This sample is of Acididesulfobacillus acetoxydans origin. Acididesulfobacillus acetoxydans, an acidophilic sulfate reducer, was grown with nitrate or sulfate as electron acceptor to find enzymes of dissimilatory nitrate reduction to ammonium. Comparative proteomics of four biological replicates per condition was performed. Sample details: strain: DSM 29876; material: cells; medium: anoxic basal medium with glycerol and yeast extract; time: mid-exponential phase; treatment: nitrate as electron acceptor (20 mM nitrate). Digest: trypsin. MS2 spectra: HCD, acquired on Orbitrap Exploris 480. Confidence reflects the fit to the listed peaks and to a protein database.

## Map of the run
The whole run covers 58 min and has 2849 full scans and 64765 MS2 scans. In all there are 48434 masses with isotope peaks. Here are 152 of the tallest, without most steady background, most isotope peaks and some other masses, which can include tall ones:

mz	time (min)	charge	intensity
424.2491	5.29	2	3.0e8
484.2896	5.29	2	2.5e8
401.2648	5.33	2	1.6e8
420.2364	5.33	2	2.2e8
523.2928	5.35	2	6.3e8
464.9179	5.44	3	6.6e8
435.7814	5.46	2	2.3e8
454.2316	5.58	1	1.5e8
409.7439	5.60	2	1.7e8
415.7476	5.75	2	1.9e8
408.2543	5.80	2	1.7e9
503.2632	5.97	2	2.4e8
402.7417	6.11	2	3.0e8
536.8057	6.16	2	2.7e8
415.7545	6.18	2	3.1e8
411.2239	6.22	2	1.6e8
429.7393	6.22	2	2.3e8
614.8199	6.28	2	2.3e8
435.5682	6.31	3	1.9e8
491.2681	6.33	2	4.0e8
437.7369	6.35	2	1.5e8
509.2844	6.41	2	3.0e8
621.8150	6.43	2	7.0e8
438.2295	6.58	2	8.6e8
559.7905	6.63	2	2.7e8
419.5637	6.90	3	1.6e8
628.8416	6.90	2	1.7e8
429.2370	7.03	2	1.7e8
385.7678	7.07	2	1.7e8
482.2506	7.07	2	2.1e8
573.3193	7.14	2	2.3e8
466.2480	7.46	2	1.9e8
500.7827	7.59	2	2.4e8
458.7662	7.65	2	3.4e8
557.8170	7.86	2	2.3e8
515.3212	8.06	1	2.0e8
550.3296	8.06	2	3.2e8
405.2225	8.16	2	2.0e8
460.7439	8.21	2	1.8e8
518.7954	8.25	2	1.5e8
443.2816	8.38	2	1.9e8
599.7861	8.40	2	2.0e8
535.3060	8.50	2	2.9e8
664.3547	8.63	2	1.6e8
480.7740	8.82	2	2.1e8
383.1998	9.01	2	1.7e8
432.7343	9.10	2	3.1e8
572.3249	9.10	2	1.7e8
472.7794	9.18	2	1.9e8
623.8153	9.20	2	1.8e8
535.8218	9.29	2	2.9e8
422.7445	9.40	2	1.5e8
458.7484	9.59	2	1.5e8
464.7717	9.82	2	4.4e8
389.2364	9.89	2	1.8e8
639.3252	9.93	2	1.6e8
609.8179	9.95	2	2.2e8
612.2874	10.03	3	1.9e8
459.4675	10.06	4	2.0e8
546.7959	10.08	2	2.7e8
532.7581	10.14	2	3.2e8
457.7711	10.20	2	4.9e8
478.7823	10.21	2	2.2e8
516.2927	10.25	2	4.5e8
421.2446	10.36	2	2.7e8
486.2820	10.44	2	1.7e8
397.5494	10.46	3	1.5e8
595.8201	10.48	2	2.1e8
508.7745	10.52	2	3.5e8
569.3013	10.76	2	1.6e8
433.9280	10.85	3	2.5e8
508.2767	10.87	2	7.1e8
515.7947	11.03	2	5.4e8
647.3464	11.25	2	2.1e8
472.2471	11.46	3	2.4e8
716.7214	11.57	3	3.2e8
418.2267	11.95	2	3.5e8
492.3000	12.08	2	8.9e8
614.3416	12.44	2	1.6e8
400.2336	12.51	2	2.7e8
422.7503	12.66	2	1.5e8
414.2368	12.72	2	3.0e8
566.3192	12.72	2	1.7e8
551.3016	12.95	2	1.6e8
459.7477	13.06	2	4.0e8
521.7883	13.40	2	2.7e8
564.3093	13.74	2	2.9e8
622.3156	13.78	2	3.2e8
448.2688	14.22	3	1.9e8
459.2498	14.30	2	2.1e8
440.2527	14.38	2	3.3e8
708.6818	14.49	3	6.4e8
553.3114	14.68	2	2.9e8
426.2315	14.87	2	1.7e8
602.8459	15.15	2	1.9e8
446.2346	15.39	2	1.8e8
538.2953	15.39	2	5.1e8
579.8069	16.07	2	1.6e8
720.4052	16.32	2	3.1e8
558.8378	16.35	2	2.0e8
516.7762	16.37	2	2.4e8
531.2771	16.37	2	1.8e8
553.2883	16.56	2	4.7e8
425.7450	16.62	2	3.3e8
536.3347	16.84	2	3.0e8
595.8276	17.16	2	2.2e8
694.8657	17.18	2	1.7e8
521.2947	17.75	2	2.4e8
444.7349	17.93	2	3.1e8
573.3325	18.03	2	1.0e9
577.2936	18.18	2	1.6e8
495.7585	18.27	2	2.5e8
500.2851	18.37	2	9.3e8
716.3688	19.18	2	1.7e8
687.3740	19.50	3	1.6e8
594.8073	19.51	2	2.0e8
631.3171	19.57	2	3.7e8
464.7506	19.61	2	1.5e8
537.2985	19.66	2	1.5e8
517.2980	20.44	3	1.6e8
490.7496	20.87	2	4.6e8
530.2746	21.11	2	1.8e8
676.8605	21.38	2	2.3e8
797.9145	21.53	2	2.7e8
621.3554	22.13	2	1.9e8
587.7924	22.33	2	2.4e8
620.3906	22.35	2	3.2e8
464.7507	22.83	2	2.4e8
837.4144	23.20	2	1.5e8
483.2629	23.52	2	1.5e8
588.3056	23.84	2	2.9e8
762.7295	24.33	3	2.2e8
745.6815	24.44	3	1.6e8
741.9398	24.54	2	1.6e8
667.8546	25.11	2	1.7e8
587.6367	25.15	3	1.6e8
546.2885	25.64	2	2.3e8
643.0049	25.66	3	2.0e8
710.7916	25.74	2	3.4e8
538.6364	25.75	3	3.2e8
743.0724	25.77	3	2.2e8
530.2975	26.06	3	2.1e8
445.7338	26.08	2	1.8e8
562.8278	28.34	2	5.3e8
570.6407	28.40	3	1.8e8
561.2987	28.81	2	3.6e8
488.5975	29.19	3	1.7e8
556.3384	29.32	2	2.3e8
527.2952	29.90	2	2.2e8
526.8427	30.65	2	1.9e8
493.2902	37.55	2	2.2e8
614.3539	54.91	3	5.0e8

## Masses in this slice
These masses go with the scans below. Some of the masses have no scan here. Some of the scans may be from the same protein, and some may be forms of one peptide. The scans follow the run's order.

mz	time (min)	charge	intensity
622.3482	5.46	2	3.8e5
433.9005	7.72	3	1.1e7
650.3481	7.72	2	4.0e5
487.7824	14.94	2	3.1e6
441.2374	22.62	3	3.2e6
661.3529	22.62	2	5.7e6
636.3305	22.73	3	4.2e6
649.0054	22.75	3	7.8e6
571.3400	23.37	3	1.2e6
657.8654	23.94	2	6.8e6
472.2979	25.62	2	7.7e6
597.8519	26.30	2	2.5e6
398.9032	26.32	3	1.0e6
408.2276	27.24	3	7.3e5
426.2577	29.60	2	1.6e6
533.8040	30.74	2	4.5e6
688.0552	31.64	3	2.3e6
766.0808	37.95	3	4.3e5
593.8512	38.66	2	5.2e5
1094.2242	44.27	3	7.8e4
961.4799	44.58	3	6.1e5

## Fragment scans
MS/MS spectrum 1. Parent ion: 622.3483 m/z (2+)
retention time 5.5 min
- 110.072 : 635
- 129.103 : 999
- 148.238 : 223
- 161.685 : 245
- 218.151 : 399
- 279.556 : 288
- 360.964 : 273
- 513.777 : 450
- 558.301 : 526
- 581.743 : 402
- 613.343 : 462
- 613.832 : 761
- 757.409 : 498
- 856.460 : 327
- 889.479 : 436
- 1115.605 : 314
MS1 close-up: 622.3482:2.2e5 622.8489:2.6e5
Peak assignments:
- 218.15: y2 +AK
- 757.41: y7
- 856.46: y8 +V
- 1115.61: y11 +GTT
- 558.30: y11²⁺
- 889.48: b9
- 513.78: b10²⁺ +H
- 129.10: y1-H2O
- 613.34: precursor-H2O²⁺
- 613.83: precursor-NH3²⁺
- 110.07: imm. H
Putative peptide: KGTTVVMATHAK (fairly high, 90%)
From: Cell division ATP-binding protein FtsE (ftsE, A0A8S0WDZ0)

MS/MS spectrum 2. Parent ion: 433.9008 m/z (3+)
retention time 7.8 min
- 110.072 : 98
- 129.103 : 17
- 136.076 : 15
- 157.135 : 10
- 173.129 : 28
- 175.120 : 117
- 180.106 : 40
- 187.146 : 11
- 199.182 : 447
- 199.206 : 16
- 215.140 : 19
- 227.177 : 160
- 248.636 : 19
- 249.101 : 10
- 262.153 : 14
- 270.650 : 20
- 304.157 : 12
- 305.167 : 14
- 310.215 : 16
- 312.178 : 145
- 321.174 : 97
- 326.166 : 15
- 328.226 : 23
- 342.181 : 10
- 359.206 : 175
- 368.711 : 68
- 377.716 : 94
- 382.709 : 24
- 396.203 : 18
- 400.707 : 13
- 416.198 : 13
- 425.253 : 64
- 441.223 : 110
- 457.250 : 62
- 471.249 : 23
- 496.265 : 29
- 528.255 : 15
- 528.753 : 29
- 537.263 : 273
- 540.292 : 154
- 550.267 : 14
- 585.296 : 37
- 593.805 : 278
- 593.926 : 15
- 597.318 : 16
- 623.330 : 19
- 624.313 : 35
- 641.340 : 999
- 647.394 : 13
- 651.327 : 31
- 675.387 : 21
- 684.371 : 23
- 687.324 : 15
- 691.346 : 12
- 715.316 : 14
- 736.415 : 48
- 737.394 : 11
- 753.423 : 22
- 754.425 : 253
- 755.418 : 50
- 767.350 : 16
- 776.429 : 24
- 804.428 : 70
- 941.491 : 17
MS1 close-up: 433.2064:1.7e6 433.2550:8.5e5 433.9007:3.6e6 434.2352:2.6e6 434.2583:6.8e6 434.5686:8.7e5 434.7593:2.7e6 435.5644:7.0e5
Peak assignments:
- 175.12: y1 +R
- 262.15: y2 +S
- 359.21: y3 +P
- 180.11: y3²⁺
- 496.27: y4 +H
- 248.64: y4²⁺
- 304.16: y7³⁺ +REE
- 537.26: y8²⁺ +Y
- 593.81: y9²⁺ +L
- 396.20: y9³⁺
- 227.18: b2 +LL
- 675.39: b5 +YRE
- 804.43: b6 +E
- 941.49: b7 +H
- 471.25: b7²⁺
- 342.18: y3-NH3
- 528.26: y8-H2O²⁺
- 528.75: y8-NH3²⁺
- 585.30: y9-NH3²⁺
- 199.18: a2
- 647.39: a5
- 776.43: a6
- 110.07: imm. H
- 136.08: imm. Y
Putative peptide: LLYREEHPSR (high, 99%)
From: Cell division ATP-binding protein FtsE (ftsE, A0A8S0WDZ0)

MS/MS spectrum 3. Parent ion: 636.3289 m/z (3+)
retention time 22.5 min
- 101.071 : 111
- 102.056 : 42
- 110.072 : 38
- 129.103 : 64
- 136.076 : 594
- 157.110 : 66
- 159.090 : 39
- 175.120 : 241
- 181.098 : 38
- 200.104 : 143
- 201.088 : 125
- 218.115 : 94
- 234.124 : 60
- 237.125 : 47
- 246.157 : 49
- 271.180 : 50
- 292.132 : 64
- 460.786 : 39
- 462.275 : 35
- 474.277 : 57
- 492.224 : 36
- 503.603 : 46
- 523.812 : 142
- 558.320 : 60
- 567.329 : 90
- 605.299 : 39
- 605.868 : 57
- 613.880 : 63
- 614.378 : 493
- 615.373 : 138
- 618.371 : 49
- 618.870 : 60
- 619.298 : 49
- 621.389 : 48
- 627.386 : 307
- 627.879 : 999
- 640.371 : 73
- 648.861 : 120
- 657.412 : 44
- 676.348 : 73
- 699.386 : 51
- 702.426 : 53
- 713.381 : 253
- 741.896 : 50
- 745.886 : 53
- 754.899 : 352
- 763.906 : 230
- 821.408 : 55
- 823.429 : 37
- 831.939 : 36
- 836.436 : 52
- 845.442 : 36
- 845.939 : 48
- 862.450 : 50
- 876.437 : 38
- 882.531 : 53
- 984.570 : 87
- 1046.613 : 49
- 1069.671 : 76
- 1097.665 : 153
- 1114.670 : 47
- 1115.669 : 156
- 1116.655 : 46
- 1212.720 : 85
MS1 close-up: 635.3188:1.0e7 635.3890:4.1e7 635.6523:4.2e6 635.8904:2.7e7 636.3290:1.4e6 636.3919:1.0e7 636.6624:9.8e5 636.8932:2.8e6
Peak assignments:
- 218.12: y2 +QA
- 474.28: b8²⁺
- 1046.61: b9 +V
- 523.81: b9²⁺
- 567.33: b10²⁺ +S
- 648.86: b11²⁺ +Y
- 713.38: b12²⁺ +E
- 763.91: b13²⁺ +T
- 845.44: b14²⁺ +Y
- 200.10: y2-H2O
- 201.09: y2-NH3
- 558.32: b10-H2O²⁺
- 754.90: b13-H2O²⁺
- 836.44: b14-H2O²⁺
- 101.07: imm. Q
- 102.06: imm. E
- 110.07: imm. H
- 136.08: imm. Y
- 845.94: b14²⁺+i
Putative peptide: DRKPLSHLVSYETYQA (fairly high, 90%)
From: Nitroreductase TM1586 (DEACI_2483, A0A8S0W8W6)

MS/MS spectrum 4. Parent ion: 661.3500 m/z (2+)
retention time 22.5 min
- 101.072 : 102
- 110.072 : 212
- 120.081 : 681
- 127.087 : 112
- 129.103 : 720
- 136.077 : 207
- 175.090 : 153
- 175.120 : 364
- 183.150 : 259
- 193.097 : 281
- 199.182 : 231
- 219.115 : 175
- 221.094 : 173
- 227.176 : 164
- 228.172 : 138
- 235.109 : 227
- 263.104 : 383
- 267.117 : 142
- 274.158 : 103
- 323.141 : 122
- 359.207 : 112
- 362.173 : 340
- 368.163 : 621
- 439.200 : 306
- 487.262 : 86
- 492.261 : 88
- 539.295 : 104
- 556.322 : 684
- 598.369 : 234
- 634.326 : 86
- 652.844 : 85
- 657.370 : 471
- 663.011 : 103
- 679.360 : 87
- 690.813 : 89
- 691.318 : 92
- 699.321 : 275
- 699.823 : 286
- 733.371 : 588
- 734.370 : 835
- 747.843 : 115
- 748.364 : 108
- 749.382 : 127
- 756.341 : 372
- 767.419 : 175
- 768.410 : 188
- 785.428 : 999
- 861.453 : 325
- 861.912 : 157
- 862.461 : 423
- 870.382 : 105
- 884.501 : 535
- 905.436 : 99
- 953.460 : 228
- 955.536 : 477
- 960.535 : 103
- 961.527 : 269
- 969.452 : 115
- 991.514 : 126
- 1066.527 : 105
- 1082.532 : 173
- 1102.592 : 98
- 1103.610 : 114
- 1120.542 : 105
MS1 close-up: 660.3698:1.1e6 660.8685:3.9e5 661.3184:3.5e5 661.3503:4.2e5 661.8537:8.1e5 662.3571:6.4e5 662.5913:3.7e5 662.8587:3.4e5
Peak assignments:
- 175.12: y1 +R
- 733.37: y6
- 861.45: y7 +K
- 960.54: y8 +V
- 263.10: b2 +DF
- 362.17: b3 +V
- 961.53: b8
- 235.11: a2
- 652.84: precursor-NH3²⁺
- 101.07: imm. Q
- 120.08: imm. F
Putative peptide: DFVVKPFQADR (high, 99%)
From: Stage 0 sporulation protein A homolog (DEACI_0261, A0A8S0W9X6)

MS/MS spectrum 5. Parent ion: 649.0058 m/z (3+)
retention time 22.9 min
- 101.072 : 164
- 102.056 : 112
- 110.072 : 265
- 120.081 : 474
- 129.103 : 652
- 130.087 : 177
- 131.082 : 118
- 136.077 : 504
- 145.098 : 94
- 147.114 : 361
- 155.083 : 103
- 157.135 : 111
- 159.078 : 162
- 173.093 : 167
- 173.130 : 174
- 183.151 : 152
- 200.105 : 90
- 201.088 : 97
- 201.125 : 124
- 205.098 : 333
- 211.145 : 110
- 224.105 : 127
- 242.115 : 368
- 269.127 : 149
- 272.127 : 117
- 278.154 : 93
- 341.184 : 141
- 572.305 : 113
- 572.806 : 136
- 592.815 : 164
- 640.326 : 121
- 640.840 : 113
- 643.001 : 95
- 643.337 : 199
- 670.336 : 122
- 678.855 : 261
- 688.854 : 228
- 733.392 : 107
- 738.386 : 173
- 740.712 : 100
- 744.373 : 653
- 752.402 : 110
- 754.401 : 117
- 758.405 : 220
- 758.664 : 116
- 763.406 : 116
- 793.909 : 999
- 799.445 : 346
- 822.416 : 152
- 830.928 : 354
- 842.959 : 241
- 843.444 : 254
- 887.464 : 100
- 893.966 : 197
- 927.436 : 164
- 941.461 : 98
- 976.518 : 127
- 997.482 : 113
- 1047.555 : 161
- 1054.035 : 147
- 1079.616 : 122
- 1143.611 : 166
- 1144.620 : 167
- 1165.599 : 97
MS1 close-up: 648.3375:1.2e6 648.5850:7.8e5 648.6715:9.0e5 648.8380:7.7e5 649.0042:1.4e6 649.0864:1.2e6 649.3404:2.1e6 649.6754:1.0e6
Peak assignments:
- 147.11: y1 +K
- 278.15: y2 +M
- 733.39: y6
- 976.52: y8 +KD
- 1047.56: y9 +A
- 592.82: y10²⁺ +H
- 643.34: y11²⁺ +T
- 678.86: y12²⁺ +A
- 744.37: y13²⁺ +M
- 793.91: y14²⁺ +V
- 843.44: y15²⁺ +V
- 893.97: y16²⁺ +T
- 159.08: b2 +GT
- 129.10: y1-H2O
- 130.09: y1-NH3
- 670.34: y12-NH3²⁺
- 242.12: b3-H2O
- 341.18: b4-H2O
- 131.08: a2
- 643.00: precursor-H2O³⁺
- 101.07: imm. Q
- 110.07: imm. H
Putative peptide: GTTVVMATHAKDIVDQMK (high, 99%)
From: Cell division ATP-binding protein FtsE (ftsE, A0A8S0WDZ0)

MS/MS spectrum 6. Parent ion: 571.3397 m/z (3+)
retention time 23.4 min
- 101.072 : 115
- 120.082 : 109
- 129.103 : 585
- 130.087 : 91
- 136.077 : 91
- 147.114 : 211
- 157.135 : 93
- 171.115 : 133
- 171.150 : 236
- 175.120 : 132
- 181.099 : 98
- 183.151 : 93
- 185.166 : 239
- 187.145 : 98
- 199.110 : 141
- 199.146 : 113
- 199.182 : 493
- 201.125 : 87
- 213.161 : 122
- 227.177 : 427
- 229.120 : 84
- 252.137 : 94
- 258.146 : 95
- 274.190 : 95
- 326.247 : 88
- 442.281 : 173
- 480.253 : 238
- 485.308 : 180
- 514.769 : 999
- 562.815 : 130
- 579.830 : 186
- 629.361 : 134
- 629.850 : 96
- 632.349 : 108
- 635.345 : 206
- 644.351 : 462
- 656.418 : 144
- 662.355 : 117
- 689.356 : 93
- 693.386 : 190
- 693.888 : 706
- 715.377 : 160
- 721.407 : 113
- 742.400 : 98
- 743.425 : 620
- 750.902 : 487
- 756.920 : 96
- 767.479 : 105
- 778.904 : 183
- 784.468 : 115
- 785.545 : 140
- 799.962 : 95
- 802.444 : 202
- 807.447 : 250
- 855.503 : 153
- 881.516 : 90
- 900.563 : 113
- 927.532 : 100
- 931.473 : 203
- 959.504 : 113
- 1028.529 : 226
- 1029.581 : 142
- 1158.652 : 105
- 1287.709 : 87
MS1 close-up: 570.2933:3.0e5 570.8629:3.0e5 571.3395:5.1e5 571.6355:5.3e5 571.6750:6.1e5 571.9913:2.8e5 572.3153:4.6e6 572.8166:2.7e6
Peak assignments:
- 147.11: y1 +K
- 785.55: y7
- 900.56: y8 +D
- 1158.65: y10 +EE
- 579.83: y10²⁺
- 1287.71: y11 +E
- 644.35: y11²⁺
- 693.89: y12²⁺ +V
- 743.43: y13²⁺ +V
- 799.96: y14²⁺ +L
- 227.18: b2 +LL
- 326.25: b3 +V
- 129.10: y1-H2O
- 130.09: y1-NH3
- 442.28: y8-NH3²⁺
- 635.35: y11-H2O²⁺
- 199.18: a2
Putative peptide: LLVVEEEDGLAKLRK (high, 99%)
From: Nitroreductase TM1586 (DEACI_2483, A0A8S0W8W6)

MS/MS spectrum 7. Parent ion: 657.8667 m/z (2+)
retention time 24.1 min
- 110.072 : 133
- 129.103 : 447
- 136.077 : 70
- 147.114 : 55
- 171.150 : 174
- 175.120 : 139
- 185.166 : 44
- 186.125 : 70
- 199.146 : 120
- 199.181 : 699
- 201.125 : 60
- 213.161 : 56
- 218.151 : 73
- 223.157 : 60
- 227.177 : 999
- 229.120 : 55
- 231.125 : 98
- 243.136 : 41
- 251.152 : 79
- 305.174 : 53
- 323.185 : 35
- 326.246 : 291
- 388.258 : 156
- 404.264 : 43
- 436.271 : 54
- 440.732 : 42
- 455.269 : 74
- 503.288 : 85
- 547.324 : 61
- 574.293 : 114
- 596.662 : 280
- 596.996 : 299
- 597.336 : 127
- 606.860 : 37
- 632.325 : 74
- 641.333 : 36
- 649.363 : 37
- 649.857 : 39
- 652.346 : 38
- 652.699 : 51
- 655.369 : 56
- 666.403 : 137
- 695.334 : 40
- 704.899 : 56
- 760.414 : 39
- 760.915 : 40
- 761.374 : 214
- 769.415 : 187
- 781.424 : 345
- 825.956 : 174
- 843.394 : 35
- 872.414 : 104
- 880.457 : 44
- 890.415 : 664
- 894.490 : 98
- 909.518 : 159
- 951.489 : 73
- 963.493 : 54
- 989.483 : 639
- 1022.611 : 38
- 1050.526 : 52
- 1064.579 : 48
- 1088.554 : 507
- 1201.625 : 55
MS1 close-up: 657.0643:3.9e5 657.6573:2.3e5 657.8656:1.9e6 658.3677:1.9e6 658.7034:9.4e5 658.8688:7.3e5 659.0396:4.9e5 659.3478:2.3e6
Against scan 6, the neutral mass is about 397.28 Da lighter. The peaks in common include that scan's b2, b3 and y1. Shifted by that mass: that scan's y7 to 388.26 (y4 here), y8 to 503.29 (y5 here), y10 to 761.37 (y7 here), y11 to 890.42 (y8 here).
Peak assignments:
- 147.11: y1 +K
- 218.15: y2 +A
- 388.26: y4 +GL
- 503.29: y5 +D
- 632.33: y6 +E
- 761.37: y7 +E
- 890.42: y8 +E
- 989.48: y9 +V
- 1088.55: y10 +V
- 227.18: b2 +LL
- 326.25: b3 +V
- 129.10: y1-H2O
- 201.13: y2-NH3
- 199.18: a2
- 171.15: internal-VV-CO
- 185.17: internal-LV-CO
- 199.15: internal-VV
- 213.16: internal-LV
- 229.12: internal-VE
Putative peptide: LLVVEEEDGLAK (high, 99%)
From: Nitroreductase TM1586 (DEACI_2483, A0A8S0W8W6)
Apparently also in the isolation window: GKHIEVTDALKDYVTKR (3+, m/z 658.37): y1 175.12, b2 186.13, b3 323.19, y3 404.26, b4 436.27, y6 781.42, b8 880.46, y7 909.52, b9 951.49, y8 1022.61, b10 1064.58

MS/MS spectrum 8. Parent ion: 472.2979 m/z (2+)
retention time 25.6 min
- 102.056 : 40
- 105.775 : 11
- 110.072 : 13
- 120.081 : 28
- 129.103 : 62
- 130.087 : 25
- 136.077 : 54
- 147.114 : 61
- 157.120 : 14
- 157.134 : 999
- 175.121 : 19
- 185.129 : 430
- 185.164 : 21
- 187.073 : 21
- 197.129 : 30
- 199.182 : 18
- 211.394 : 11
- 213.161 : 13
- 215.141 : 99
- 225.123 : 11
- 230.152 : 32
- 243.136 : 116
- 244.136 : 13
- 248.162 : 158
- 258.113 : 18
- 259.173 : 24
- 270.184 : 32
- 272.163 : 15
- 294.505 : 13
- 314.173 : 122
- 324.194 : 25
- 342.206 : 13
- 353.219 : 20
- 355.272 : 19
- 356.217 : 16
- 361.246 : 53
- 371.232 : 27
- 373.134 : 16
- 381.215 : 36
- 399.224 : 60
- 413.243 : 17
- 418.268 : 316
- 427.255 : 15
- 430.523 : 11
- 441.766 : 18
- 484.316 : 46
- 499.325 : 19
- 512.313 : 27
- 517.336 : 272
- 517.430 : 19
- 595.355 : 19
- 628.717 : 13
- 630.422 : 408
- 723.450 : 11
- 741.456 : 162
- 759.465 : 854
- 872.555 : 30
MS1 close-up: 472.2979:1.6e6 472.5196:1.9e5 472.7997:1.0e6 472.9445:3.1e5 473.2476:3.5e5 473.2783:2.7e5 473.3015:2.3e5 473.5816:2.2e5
Peak assignments:
- 147.11: y1 +K
- 248.16: y2 +T
- 361.25: y3 +L
- 418.27: y4 +G
- 517.34: y5 +V
- 259.17: y5²⁺
- 630.42: y6 +L
- 759.47: y7 +E
- 872.56: y8 +L
- 185.13: b2 +AL
- 314.17: b3 +E
- 427.26: b4 +L
- 129.10: y1-H2O
- 130.09: y1-NH3
- 230.15: y2-H2O
- 499.33: y5-H2O
- 741.46: y7-H2O
- 371.23: y7-H2O²⁺
- 157.13: a2
- 185.16: internal-LV-CO
- 197.13: internal-LT-H2O
- 213.16: internal-LV
- 215.14: internal-LT
- 225.12: internal-LE-H2O
- 243.14: internal-LE
- 270.18: internal-LVG
- 272.16: internal-GLT
- 324.19: internal-ELV-H2O
- 342.21: internal-ELV
- 356.22: internal-LEL
- 399.22: internal-ELVG
- 102.06: imm. E
Putative peptide: ALELVGLTK (high, 99%)
From: Cell division ATP-binding protein FtsE (ftsE, A0A8S0WDZ0)

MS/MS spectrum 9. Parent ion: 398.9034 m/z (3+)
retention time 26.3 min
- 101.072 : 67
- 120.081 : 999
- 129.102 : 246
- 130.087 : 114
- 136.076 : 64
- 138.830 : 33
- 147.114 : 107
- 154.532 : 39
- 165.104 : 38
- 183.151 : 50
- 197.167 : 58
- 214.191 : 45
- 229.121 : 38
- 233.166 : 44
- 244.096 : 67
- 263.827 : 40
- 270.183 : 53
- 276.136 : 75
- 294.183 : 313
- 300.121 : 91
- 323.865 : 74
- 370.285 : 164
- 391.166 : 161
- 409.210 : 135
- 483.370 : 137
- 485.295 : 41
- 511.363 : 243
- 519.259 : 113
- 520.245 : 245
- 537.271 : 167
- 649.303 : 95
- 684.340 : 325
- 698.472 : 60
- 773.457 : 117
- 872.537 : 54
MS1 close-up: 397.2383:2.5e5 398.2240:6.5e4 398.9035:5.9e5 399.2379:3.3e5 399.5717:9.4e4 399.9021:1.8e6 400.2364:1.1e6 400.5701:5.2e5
Peak assignments:
- 147.11: y1 +K
- 294.18: y2 +F
- 409.21: y3 +D
- 537.27: y4 +Q
- 684.34: y5 +F
- 511.36: b5
- 129.10: y1-H2O
- 130.09: y1-NH3
- 519.26: y4-H2O
- 520.25: y4-NH3
- 214.19: a2
- 483.37: a5
- 244.10: internal-QD
- 270.18: internal-IGV
- 276.14: internal-FQ
- 391.17: internal-FQD
- 101.07: imm. Q
- 120.08: imm. F
Putative peptide: KIGVIFQDFK (high, 99%)
From: Cell division ATP-binding protein FtsE (ftsE, A0A8S0WDZ0)

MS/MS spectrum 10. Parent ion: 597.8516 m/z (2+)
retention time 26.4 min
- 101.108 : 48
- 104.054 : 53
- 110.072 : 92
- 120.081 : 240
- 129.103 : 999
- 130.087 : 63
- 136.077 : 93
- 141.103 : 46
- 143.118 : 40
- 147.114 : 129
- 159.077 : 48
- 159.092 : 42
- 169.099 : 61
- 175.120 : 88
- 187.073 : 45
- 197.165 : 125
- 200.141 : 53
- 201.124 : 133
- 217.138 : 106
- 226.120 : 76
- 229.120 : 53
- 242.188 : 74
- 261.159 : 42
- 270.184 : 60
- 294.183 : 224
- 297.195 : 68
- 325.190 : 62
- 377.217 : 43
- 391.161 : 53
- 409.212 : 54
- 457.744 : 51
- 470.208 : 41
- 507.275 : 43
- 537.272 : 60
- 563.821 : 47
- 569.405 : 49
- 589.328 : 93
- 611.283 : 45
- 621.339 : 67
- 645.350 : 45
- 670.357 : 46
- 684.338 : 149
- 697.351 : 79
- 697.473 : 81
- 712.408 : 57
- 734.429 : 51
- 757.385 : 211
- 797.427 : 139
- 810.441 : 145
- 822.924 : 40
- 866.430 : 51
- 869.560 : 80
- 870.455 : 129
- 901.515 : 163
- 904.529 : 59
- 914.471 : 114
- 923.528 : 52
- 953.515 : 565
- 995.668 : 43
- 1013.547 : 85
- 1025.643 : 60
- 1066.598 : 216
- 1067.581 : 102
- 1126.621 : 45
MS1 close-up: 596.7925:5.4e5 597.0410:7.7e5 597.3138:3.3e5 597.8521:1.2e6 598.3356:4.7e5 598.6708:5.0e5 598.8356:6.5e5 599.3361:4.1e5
Same neutral mass as scan 9, in a different charge state and at about the same time. The peaks in common include scan 9's y1, y2, y3, y4 and y5.
Peak assignments:
- 147.11: y1 +K
- 294.18: y2 +F
- 409.21: y3 +D
- 537.27: y4 +Q
- 684.34: y5 +F
- 797.43: y6 +I
- 953.52: y8 +GV
- 1066.60: y9 +I
- 242.19: b2 +KI
- 901.52: b8
- 129.10: y1-H2O
- 130.09: y1-NH3
- 101.11: a1
- 270.18: internal-IGV
- 391.16: internal-FQD
- 120.08: imm. F
Putative peptide: KIGVIFQDFK (high, 99%)
From: Cell division ATP-binding protein FtsE (ftsE, A0A8S0WDZ0)
Apparently also in the isolation window: DLKPENLLLSTDGHLK (3+, m/z 598.33): b2 229.12, y6 670.36, b6 697.35, y7 757.39, b7 810.44, b8 923.53

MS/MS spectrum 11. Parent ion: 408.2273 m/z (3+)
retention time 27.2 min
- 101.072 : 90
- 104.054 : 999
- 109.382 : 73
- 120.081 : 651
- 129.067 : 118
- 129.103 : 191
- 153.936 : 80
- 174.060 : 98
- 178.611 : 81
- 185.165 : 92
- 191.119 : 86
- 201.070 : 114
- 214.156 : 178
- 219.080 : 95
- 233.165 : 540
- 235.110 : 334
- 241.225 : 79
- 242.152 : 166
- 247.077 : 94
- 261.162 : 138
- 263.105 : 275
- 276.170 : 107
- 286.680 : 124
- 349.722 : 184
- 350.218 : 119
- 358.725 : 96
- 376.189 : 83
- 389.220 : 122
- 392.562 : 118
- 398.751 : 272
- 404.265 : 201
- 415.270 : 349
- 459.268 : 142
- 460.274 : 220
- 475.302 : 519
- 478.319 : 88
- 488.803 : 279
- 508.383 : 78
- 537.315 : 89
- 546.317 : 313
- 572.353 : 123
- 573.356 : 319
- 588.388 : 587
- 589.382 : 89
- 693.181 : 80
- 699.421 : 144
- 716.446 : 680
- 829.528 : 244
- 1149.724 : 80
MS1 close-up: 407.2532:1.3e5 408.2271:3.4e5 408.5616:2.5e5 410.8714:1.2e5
Peak assignments:
- 276.17: y2 +TR
- 404.27: y3 +K
- 475.30: y4 +A
- 588.39: y5 +L
- 716.45: y6 +Q
- 358.73: y6²⁺
- 829.53: y7 +L
- 415.27: y7²⁺
- 488.80: y8²⁺ +F
- 546.32: y9²⁺ +D
- 247.08: b2 +MD
- 699.42: y6-NH3
- 349.72: y6-H2O²⁺
- 350.22: y6-NH3²⁺
- 537.32: y9-H2O²⁺
- 219.08: a2
- 214.16: internal-LQ-CO
- 233.17: internal-FL-CO
- 235.11: internal-DF-CO
- 242.15: internal-LQ
- 261.16: internal-FL
- 263.11: internal-DF
- 376.19: internal-DFL
- 389.22: internal-FLQ
- 101.07: imm. Q
- 104.05: imm. M
- 120.08: imm. F
Putative peptide: MDFLQLAKTR (high, 99%)
From: Nitroreductase TM1586 (DEACI_2483, A0A8S0W8W6)

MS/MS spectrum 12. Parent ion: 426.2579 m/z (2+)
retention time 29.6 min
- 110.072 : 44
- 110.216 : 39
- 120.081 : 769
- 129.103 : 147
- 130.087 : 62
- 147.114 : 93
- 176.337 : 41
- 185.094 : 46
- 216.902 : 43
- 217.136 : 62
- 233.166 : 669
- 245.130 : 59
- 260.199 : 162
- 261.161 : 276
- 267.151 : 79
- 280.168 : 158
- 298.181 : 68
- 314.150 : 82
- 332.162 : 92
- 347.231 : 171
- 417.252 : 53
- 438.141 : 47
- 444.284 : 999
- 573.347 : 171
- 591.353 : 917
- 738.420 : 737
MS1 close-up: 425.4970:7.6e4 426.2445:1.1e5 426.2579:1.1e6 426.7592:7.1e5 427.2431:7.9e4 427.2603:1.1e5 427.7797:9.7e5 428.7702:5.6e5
Peak assignments:
- 147.11: y1 +K
- 260.20: y2 +L
- 347.23: y3 +S
- 444.28: y4 +P
- 591.35: y5 +F
- 738.42: y6 +F
- 261.16: b2 +IF
- 129.10: y1-H2O
- 130.09: y1-NH3
- 573.35: y5-H2O
- 233.17: a2
- 417.25: precursor-H2O²⁺
- 185.09: internal-PS
- 217.14: internal-FP-CO
- 245.13: internal-FP
- 280.17: internal-PSL-H2O
- 298.18: internal-PSL
- 314.15: internal-FPS-H2O
- 332.16: internal-FPS
- 120.08: imm. F
Putative peptide: IFFPSLK (high, 99%)
From: 3'-5' exonuclease DinG (dinG, A0A8S0XBF6)

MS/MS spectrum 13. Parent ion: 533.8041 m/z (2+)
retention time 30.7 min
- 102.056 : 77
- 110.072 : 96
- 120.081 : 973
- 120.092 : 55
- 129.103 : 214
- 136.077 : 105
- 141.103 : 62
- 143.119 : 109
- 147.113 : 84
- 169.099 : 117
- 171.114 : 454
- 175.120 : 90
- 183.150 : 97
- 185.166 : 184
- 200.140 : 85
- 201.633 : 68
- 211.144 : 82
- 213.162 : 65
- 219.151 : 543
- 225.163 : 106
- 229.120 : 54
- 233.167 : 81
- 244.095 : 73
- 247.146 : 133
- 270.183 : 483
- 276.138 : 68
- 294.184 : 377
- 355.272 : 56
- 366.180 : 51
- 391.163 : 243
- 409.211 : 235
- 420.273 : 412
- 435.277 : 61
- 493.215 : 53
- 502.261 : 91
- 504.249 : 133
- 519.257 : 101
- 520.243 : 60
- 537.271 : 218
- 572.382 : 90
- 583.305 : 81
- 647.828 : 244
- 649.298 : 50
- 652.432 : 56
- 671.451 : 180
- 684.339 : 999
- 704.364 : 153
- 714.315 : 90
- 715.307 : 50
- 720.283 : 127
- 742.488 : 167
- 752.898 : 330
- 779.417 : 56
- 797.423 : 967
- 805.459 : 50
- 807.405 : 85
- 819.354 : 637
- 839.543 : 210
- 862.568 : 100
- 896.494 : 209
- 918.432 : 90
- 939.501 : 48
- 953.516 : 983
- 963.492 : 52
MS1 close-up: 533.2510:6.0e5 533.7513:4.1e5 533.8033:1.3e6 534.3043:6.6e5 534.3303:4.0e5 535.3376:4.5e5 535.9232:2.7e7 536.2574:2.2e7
Compared with scan 9, this peptide measures about 128.09 Da lighter. Recurring here: that scan's y1, y2, y3, y4 and y5.
Peak assignments:
- 147.11: y1 +K
- 294.18: y2 +F
- 409.21: y3 +D
- 537.27: y4 +Q
- 684.34: y5 +F
- 797.42: y6 +I
- 896.49: y7 +V
- 953.52: y8 +G
- 171.11: b2 +IG
- 270.18: b3 +V
- 129.10: y1-H2O
- 519.26: y4-H2O
- 520.24: y4-NH3
- 779.42: y6-H2O
- 143.12: a2
- 185.17: internal-VI-CO
- 213.16: internal-VI
- 244.10: internal-QD
- 276.14: internal-FQ
- 391.16: internal-FQD
- 504.25: internal-IFQD
- 120.08: imm. F
Putative peptide: IGVIFQDFK (high, 99%)
From: Cell division ATP-binding protein FtsE (ftsE, A0A8S0WDZ0)
Apparently also in the isolation window: IDPAVAALLGK (2+, m/z 534.33): b2 229.12, y6 572.38, y7 671.45, y8 742.49, y9 839.54

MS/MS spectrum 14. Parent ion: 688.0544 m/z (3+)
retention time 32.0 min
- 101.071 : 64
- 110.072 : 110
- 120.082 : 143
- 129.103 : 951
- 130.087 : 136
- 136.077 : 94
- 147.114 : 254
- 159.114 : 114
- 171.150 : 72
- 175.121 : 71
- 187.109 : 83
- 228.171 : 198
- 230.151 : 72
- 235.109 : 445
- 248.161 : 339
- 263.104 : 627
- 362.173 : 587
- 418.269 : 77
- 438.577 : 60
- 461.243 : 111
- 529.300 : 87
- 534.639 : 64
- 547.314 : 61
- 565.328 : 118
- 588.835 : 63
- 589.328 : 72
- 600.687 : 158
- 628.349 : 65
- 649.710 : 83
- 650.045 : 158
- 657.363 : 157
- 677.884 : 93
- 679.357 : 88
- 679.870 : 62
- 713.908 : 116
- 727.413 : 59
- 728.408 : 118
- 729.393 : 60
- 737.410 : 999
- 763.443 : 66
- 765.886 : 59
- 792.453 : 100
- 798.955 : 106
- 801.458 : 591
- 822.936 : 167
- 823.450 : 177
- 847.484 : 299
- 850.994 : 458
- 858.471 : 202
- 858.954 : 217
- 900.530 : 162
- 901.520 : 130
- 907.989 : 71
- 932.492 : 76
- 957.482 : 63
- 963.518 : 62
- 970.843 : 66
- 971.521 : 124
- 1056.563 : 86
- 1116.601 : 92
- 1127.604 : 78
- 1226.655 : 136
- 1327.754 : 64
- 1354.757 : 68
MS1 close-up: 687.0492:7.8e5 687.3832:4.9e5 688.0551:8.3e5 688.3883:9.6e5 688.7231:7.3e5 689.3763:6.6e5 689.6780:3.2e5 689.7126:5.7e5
Peak assignments:
- 147.11: y1 +K
- 248.16: y2 +T
- 418.27: y4 +AV
- 547.31: y5 +E
- 737.41: y13²⁺
- 801.46: y14²⁺ +K
- 850.99: y15²⁺ +V
- 900.53: y16²⁺ +V
- 600.69: y16³⁺
- 649.71: y17³⁺ +F
- 263.10: b2 +DF
- 362.17: b3 +V
- 461.24: b4 +V
- 822.94: b14²⁺
- 858.47: b15²⁺ +A
- 907.99: b16²⁺ +V
- 129.10: y1-H2O
- 130.09: y1-NH3
- 230.15: y2-H2O
- 529.30: y5-H2O
- 679.87: y12-H2O²⁺
- 728.41: y13-H2O²⁺
- 792.45: y14-H2O²⁺
- 235.11: a2
- 228.17: internal-VK
- 101.07: imm. Q
- 120.08: imm. F
- 650.05: y17³⁺+i
Putative peptide: DFVVKPFQADRVIEAVTK (high, 99%)
From: Stage 0 sporulation protein A homolog (DEACI_0261, A0A8S0W9X6)

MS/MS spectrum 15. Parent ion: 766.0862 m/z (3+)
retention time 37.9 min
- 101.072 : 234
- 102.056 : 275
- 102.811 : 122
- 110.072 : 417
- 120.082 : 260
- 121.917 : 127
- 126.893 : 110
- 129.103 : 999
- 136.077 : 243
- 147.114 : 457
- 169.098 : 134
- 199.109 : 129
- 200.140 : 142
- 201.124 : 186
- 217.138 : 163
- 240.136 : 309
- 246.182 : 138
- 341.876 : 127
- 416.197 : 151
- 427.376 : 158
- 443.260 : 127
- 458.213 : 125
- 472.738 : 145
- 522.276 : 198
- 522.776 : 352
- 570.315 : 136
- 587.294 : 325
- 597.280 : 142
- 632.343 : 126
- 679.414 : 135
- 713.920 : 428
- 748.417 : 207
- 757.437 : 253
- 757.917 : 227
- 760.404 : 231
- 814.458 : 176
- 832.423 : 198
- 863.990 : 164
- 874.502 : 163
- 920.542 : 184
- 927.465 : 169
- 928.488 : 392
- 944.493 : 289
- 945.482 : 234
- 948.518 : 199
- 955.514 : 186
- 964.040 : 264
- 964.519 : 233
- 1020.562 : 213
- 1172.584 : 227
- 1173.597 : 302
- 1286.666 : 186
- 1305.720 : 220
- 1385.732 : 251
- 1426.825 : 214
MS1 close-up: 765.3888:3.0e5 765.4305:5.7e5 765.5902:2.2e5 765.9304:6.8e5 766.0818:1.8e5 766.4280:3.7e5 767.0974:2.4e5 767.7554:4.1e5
Peak assignments: none made
Putative peptide: no peptide assigned

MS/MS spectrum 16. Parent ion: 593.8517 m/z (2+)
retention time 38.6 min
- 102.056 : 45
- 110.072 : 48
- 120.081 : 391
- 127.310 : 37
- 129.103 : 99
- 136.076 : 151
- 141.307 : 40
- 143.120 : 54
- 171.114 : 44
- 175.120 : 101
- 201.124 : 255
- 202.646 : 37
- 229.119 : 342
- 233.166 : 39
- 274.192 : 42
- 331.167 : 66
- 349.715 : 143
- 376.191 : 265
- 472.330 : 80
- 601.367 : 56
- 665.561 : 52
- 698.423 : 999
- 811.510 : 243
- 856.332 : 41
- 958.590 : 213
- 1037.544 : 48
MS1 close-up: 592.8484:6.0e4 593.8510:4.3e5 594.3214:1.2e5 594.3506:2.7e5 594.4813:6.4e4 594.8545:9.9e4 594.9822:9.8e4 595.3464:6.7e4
Peak assignments:
- 175.12: y1 +R
- 472.33: y4 +AII
- 601.37: y5 +E
- 698.42: y6 +P
- 349.72: y6²⁺
- 811.51: y7 +L
- 958.59: y8 +F
- 229.12: b2 +DL
- 376.19: b3 +F
- 201.12: a2
- 102.06: imm. E
- 120.08: imm. F
Putative peptide: DLFLPEAIIR (high, 99%)
From: 3'-5' exonuclease DinG (dinG, A0A8S0XBF6)

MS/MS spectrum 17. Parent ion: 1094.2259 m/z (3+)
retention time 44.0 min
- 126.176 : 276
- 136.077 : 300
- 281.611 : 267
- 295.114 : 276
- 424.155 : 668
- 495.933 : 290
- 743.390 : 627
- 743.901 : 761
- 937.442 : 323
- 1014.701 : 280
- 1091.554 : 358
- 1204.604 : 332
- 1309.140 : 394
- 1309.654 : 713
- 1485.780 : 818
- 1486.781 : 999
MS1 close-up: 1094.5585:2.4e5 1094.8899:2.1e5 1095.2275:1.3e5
Peak assignments:
- 1485.78: y13
- 743.39: y13²⁺
- 295.11: b2 +YM
- 424.16: b3 +E
- 1091.55: b9
- 1204.60: b10 +I
- 136.08: imm. Y
- 1486.78: y13+i
Putative peptide: YMELKPDLTIMDITMPEMDGLQAVKEIR (low, 60%)
From: Stage 0 sporulation protein A homolog (DEACI_0261, A0A8S0W9X6), if the peptide is right

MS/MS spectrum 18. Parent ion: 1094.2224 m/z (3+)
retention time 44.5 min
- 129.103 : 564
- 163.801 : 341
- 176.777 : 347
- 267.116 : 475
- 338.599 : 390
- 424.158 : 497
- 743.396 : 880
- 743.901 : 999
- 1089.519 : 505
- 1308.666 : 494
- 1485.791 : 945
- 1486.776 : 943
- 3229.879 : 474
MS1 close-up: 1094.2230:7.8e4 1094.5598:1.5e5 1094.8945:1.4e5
Peak assignments:
- 1485.79: y13
- 743.40: y13²⁺
- 1308.67: y23²⁺
- 424.16: b3 +YME
- 267.12: a2
- 743.90: y13²⁺+i
Putative peptide: YMELKPDLTIMDITMPEMDGLQAVKEIR (low, 60%)
From: Stage 0 sporulation protein A homolog (DEACI_0261, A0A8S0W9X6), if the peptide is right

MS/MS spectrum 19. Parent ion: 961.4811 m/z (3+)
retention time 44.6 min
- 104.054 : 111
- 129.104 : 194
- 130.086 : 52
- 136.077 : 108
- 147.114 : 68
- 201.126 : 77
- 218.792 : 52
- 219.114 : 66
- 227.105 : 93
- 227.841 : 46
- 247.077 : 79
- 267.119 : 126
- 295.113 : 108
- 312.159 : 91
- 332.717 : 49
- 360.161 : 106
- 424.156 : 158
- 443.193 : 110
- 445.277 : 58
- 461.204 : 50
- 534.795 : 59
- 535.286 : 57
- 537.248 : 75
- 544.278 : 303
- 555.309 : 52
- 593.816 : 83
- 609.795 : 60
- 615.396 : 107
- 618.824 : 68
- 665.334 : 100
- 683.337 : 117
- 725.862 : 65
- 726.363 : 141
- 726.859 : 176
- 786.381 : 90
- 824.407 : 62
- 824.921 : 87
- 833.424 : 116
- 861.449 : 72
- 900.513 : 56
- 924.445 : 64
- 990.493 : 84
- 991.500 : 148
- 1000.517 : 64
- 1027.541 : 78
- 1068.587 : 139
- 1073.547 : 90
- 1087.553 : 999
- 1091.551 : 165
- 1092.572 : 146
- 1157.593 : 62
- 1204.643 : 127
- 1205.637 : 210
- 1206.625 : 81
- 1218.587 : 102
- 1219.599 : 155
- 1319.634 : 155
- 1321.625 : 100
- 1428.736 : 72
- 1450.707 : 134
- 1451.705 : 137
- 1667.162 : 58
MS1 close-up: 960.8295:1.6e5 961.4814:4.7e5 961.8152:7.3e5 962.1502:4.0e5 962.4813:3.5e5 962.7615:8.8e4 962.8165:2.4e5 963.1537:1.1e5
Peak assignments:
- 147.11: y1 +K
- 445.28: y4 +QAV
- 615.40: y6 +GL
- 861.45: y8 +MD
- 1087.55: y10 +PE
- 544.28: y10²⁺
- 1218.59: y11 +M
- 609.80: y11²⁺
- 1319.63: y12 +T
- 295.11: b2 +YM
- 424.16: b3 +E
- 537.25: b4 +L
- 665.33: b5 +K
- 990.49: b8 +PDL
- 1091.55: b9 +T
- 1204.64: b10 +I
- 1450.71: b12 +MD
- 725.86: b12²⁺
- 1219.60: b21²⁺
- 129.10: y1-H2O
- 130.09: y1-NH3
- 1073.55: b9-H2O
- 593.82: b10-H2O²⁺
- 824.41: b14-NH3²⁺
- 267.12: a2
- 227.11: internal-PE
- 247.08: internal-MD
- 360.16: internal-IMD
- 104.05: imm. M
- 136.08: imm. Y
- 1451.71: b12+i
Putative peptide: YMELKPDLTIMDITMPEMDGLQAVK (high, 99%)
From: Stage 0 sporulation protein A homolog (DEACI_0261, A0A8S0W9X6)

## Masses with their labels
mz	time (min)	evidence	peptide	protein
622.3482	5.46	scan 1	KGTTVVMATHAK	ftsE
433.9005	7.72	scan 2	LLYREEHPSR	ftsE
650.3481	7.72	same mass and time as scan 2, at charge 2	LLYREEHPSR	ftsE
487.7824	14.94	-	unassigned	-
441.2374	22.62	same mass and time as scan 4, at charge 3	DFVVKPFQADR	Stage 0 sporulation protein A homolog (A0A8S0W9X6)
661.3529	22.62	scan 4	DFVVKPFQADR	Stage 0 sporulation protein A homolog (A0A8S0W9X6)
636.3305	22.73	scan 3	DRKPLSHLVSYETYQA	Nitroreductase TM1586 (A0A8S0W8W6)
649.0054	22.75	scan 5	GTTVVMATHAKDIVDQMK	ftsE
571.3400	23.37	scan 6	LLVVEEEDGLAKLRK	Nitroreductase TM1586 (A0A8S0W8W6)
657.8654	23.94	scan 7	LLVVEEEDGLAK	Nitroreductase TM1586 (A0A8S0W8W6)
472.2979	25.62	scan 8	ALELVGLTK	ftsE
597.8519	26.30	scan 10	KIGVIFQDFK	ftsE
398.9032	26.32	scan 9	KIGVIFQDFK	ftsE
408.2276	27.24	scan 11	MDFLQLAKTR	Nitroreductase TM1586 (A0A8S0W8W6)
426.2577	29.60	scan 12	IFFPSLK	dinG
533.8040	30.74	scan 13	IGVIFQDFK	ftsE
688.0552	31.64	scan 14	DFVVKPFQADRVIEAVTK	Stage 0 sporulation protein A homolog (A0A8S0W9X6)
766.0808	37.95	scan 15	unassigned	-
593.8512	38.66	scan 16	DLFLPEAIIR	dinG
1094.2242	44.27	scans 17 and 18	YMELKPDLTIMDITMPEMDGLQAVKEIR (uncertain)	Stage 0 sporulation protein A homolog (A0A8S0W9X6), if the peptide is right
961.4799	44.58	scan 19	YMELKPDLTIMDITMPEMDGLQAVK	Stage 0 sporulation protein A homolog (A0A8S0W9X6)

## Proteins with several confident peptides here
- Scans 1, 2, 5, 8, 9, 10 and 13: 6 peptides of Cell division ATP-binding protein FtsE (ftsE, A0A8S0WDZ0). These scans cover residues 47-56, 80-89, 121-129 and 186-204 of its 228 residues.
- Scans 3, 6, 7 and 11: 4 peptides of Nitroreductase TM1586 (DEACI_2483, A0A8S0W8W6). These scans cover residues 1-10, 47-61 and 159-174 of its 174 residues.
- Scans 4, 14 and 19: 3 peptides of Stage 0 sporulation protein A homolog (DEACI_0261, A0A8S0W9X6). These scans cover residues 43-67 and 100-117 of its 120 residues. Scans 17 and 18 may belong here too.
- Scans 12 and 16: 2 peptides of 3'-5' exonuclease DinG (dinG, A0A8S0XBF6). These scans cover residues 114-120 and 842-851 of its 932 residues.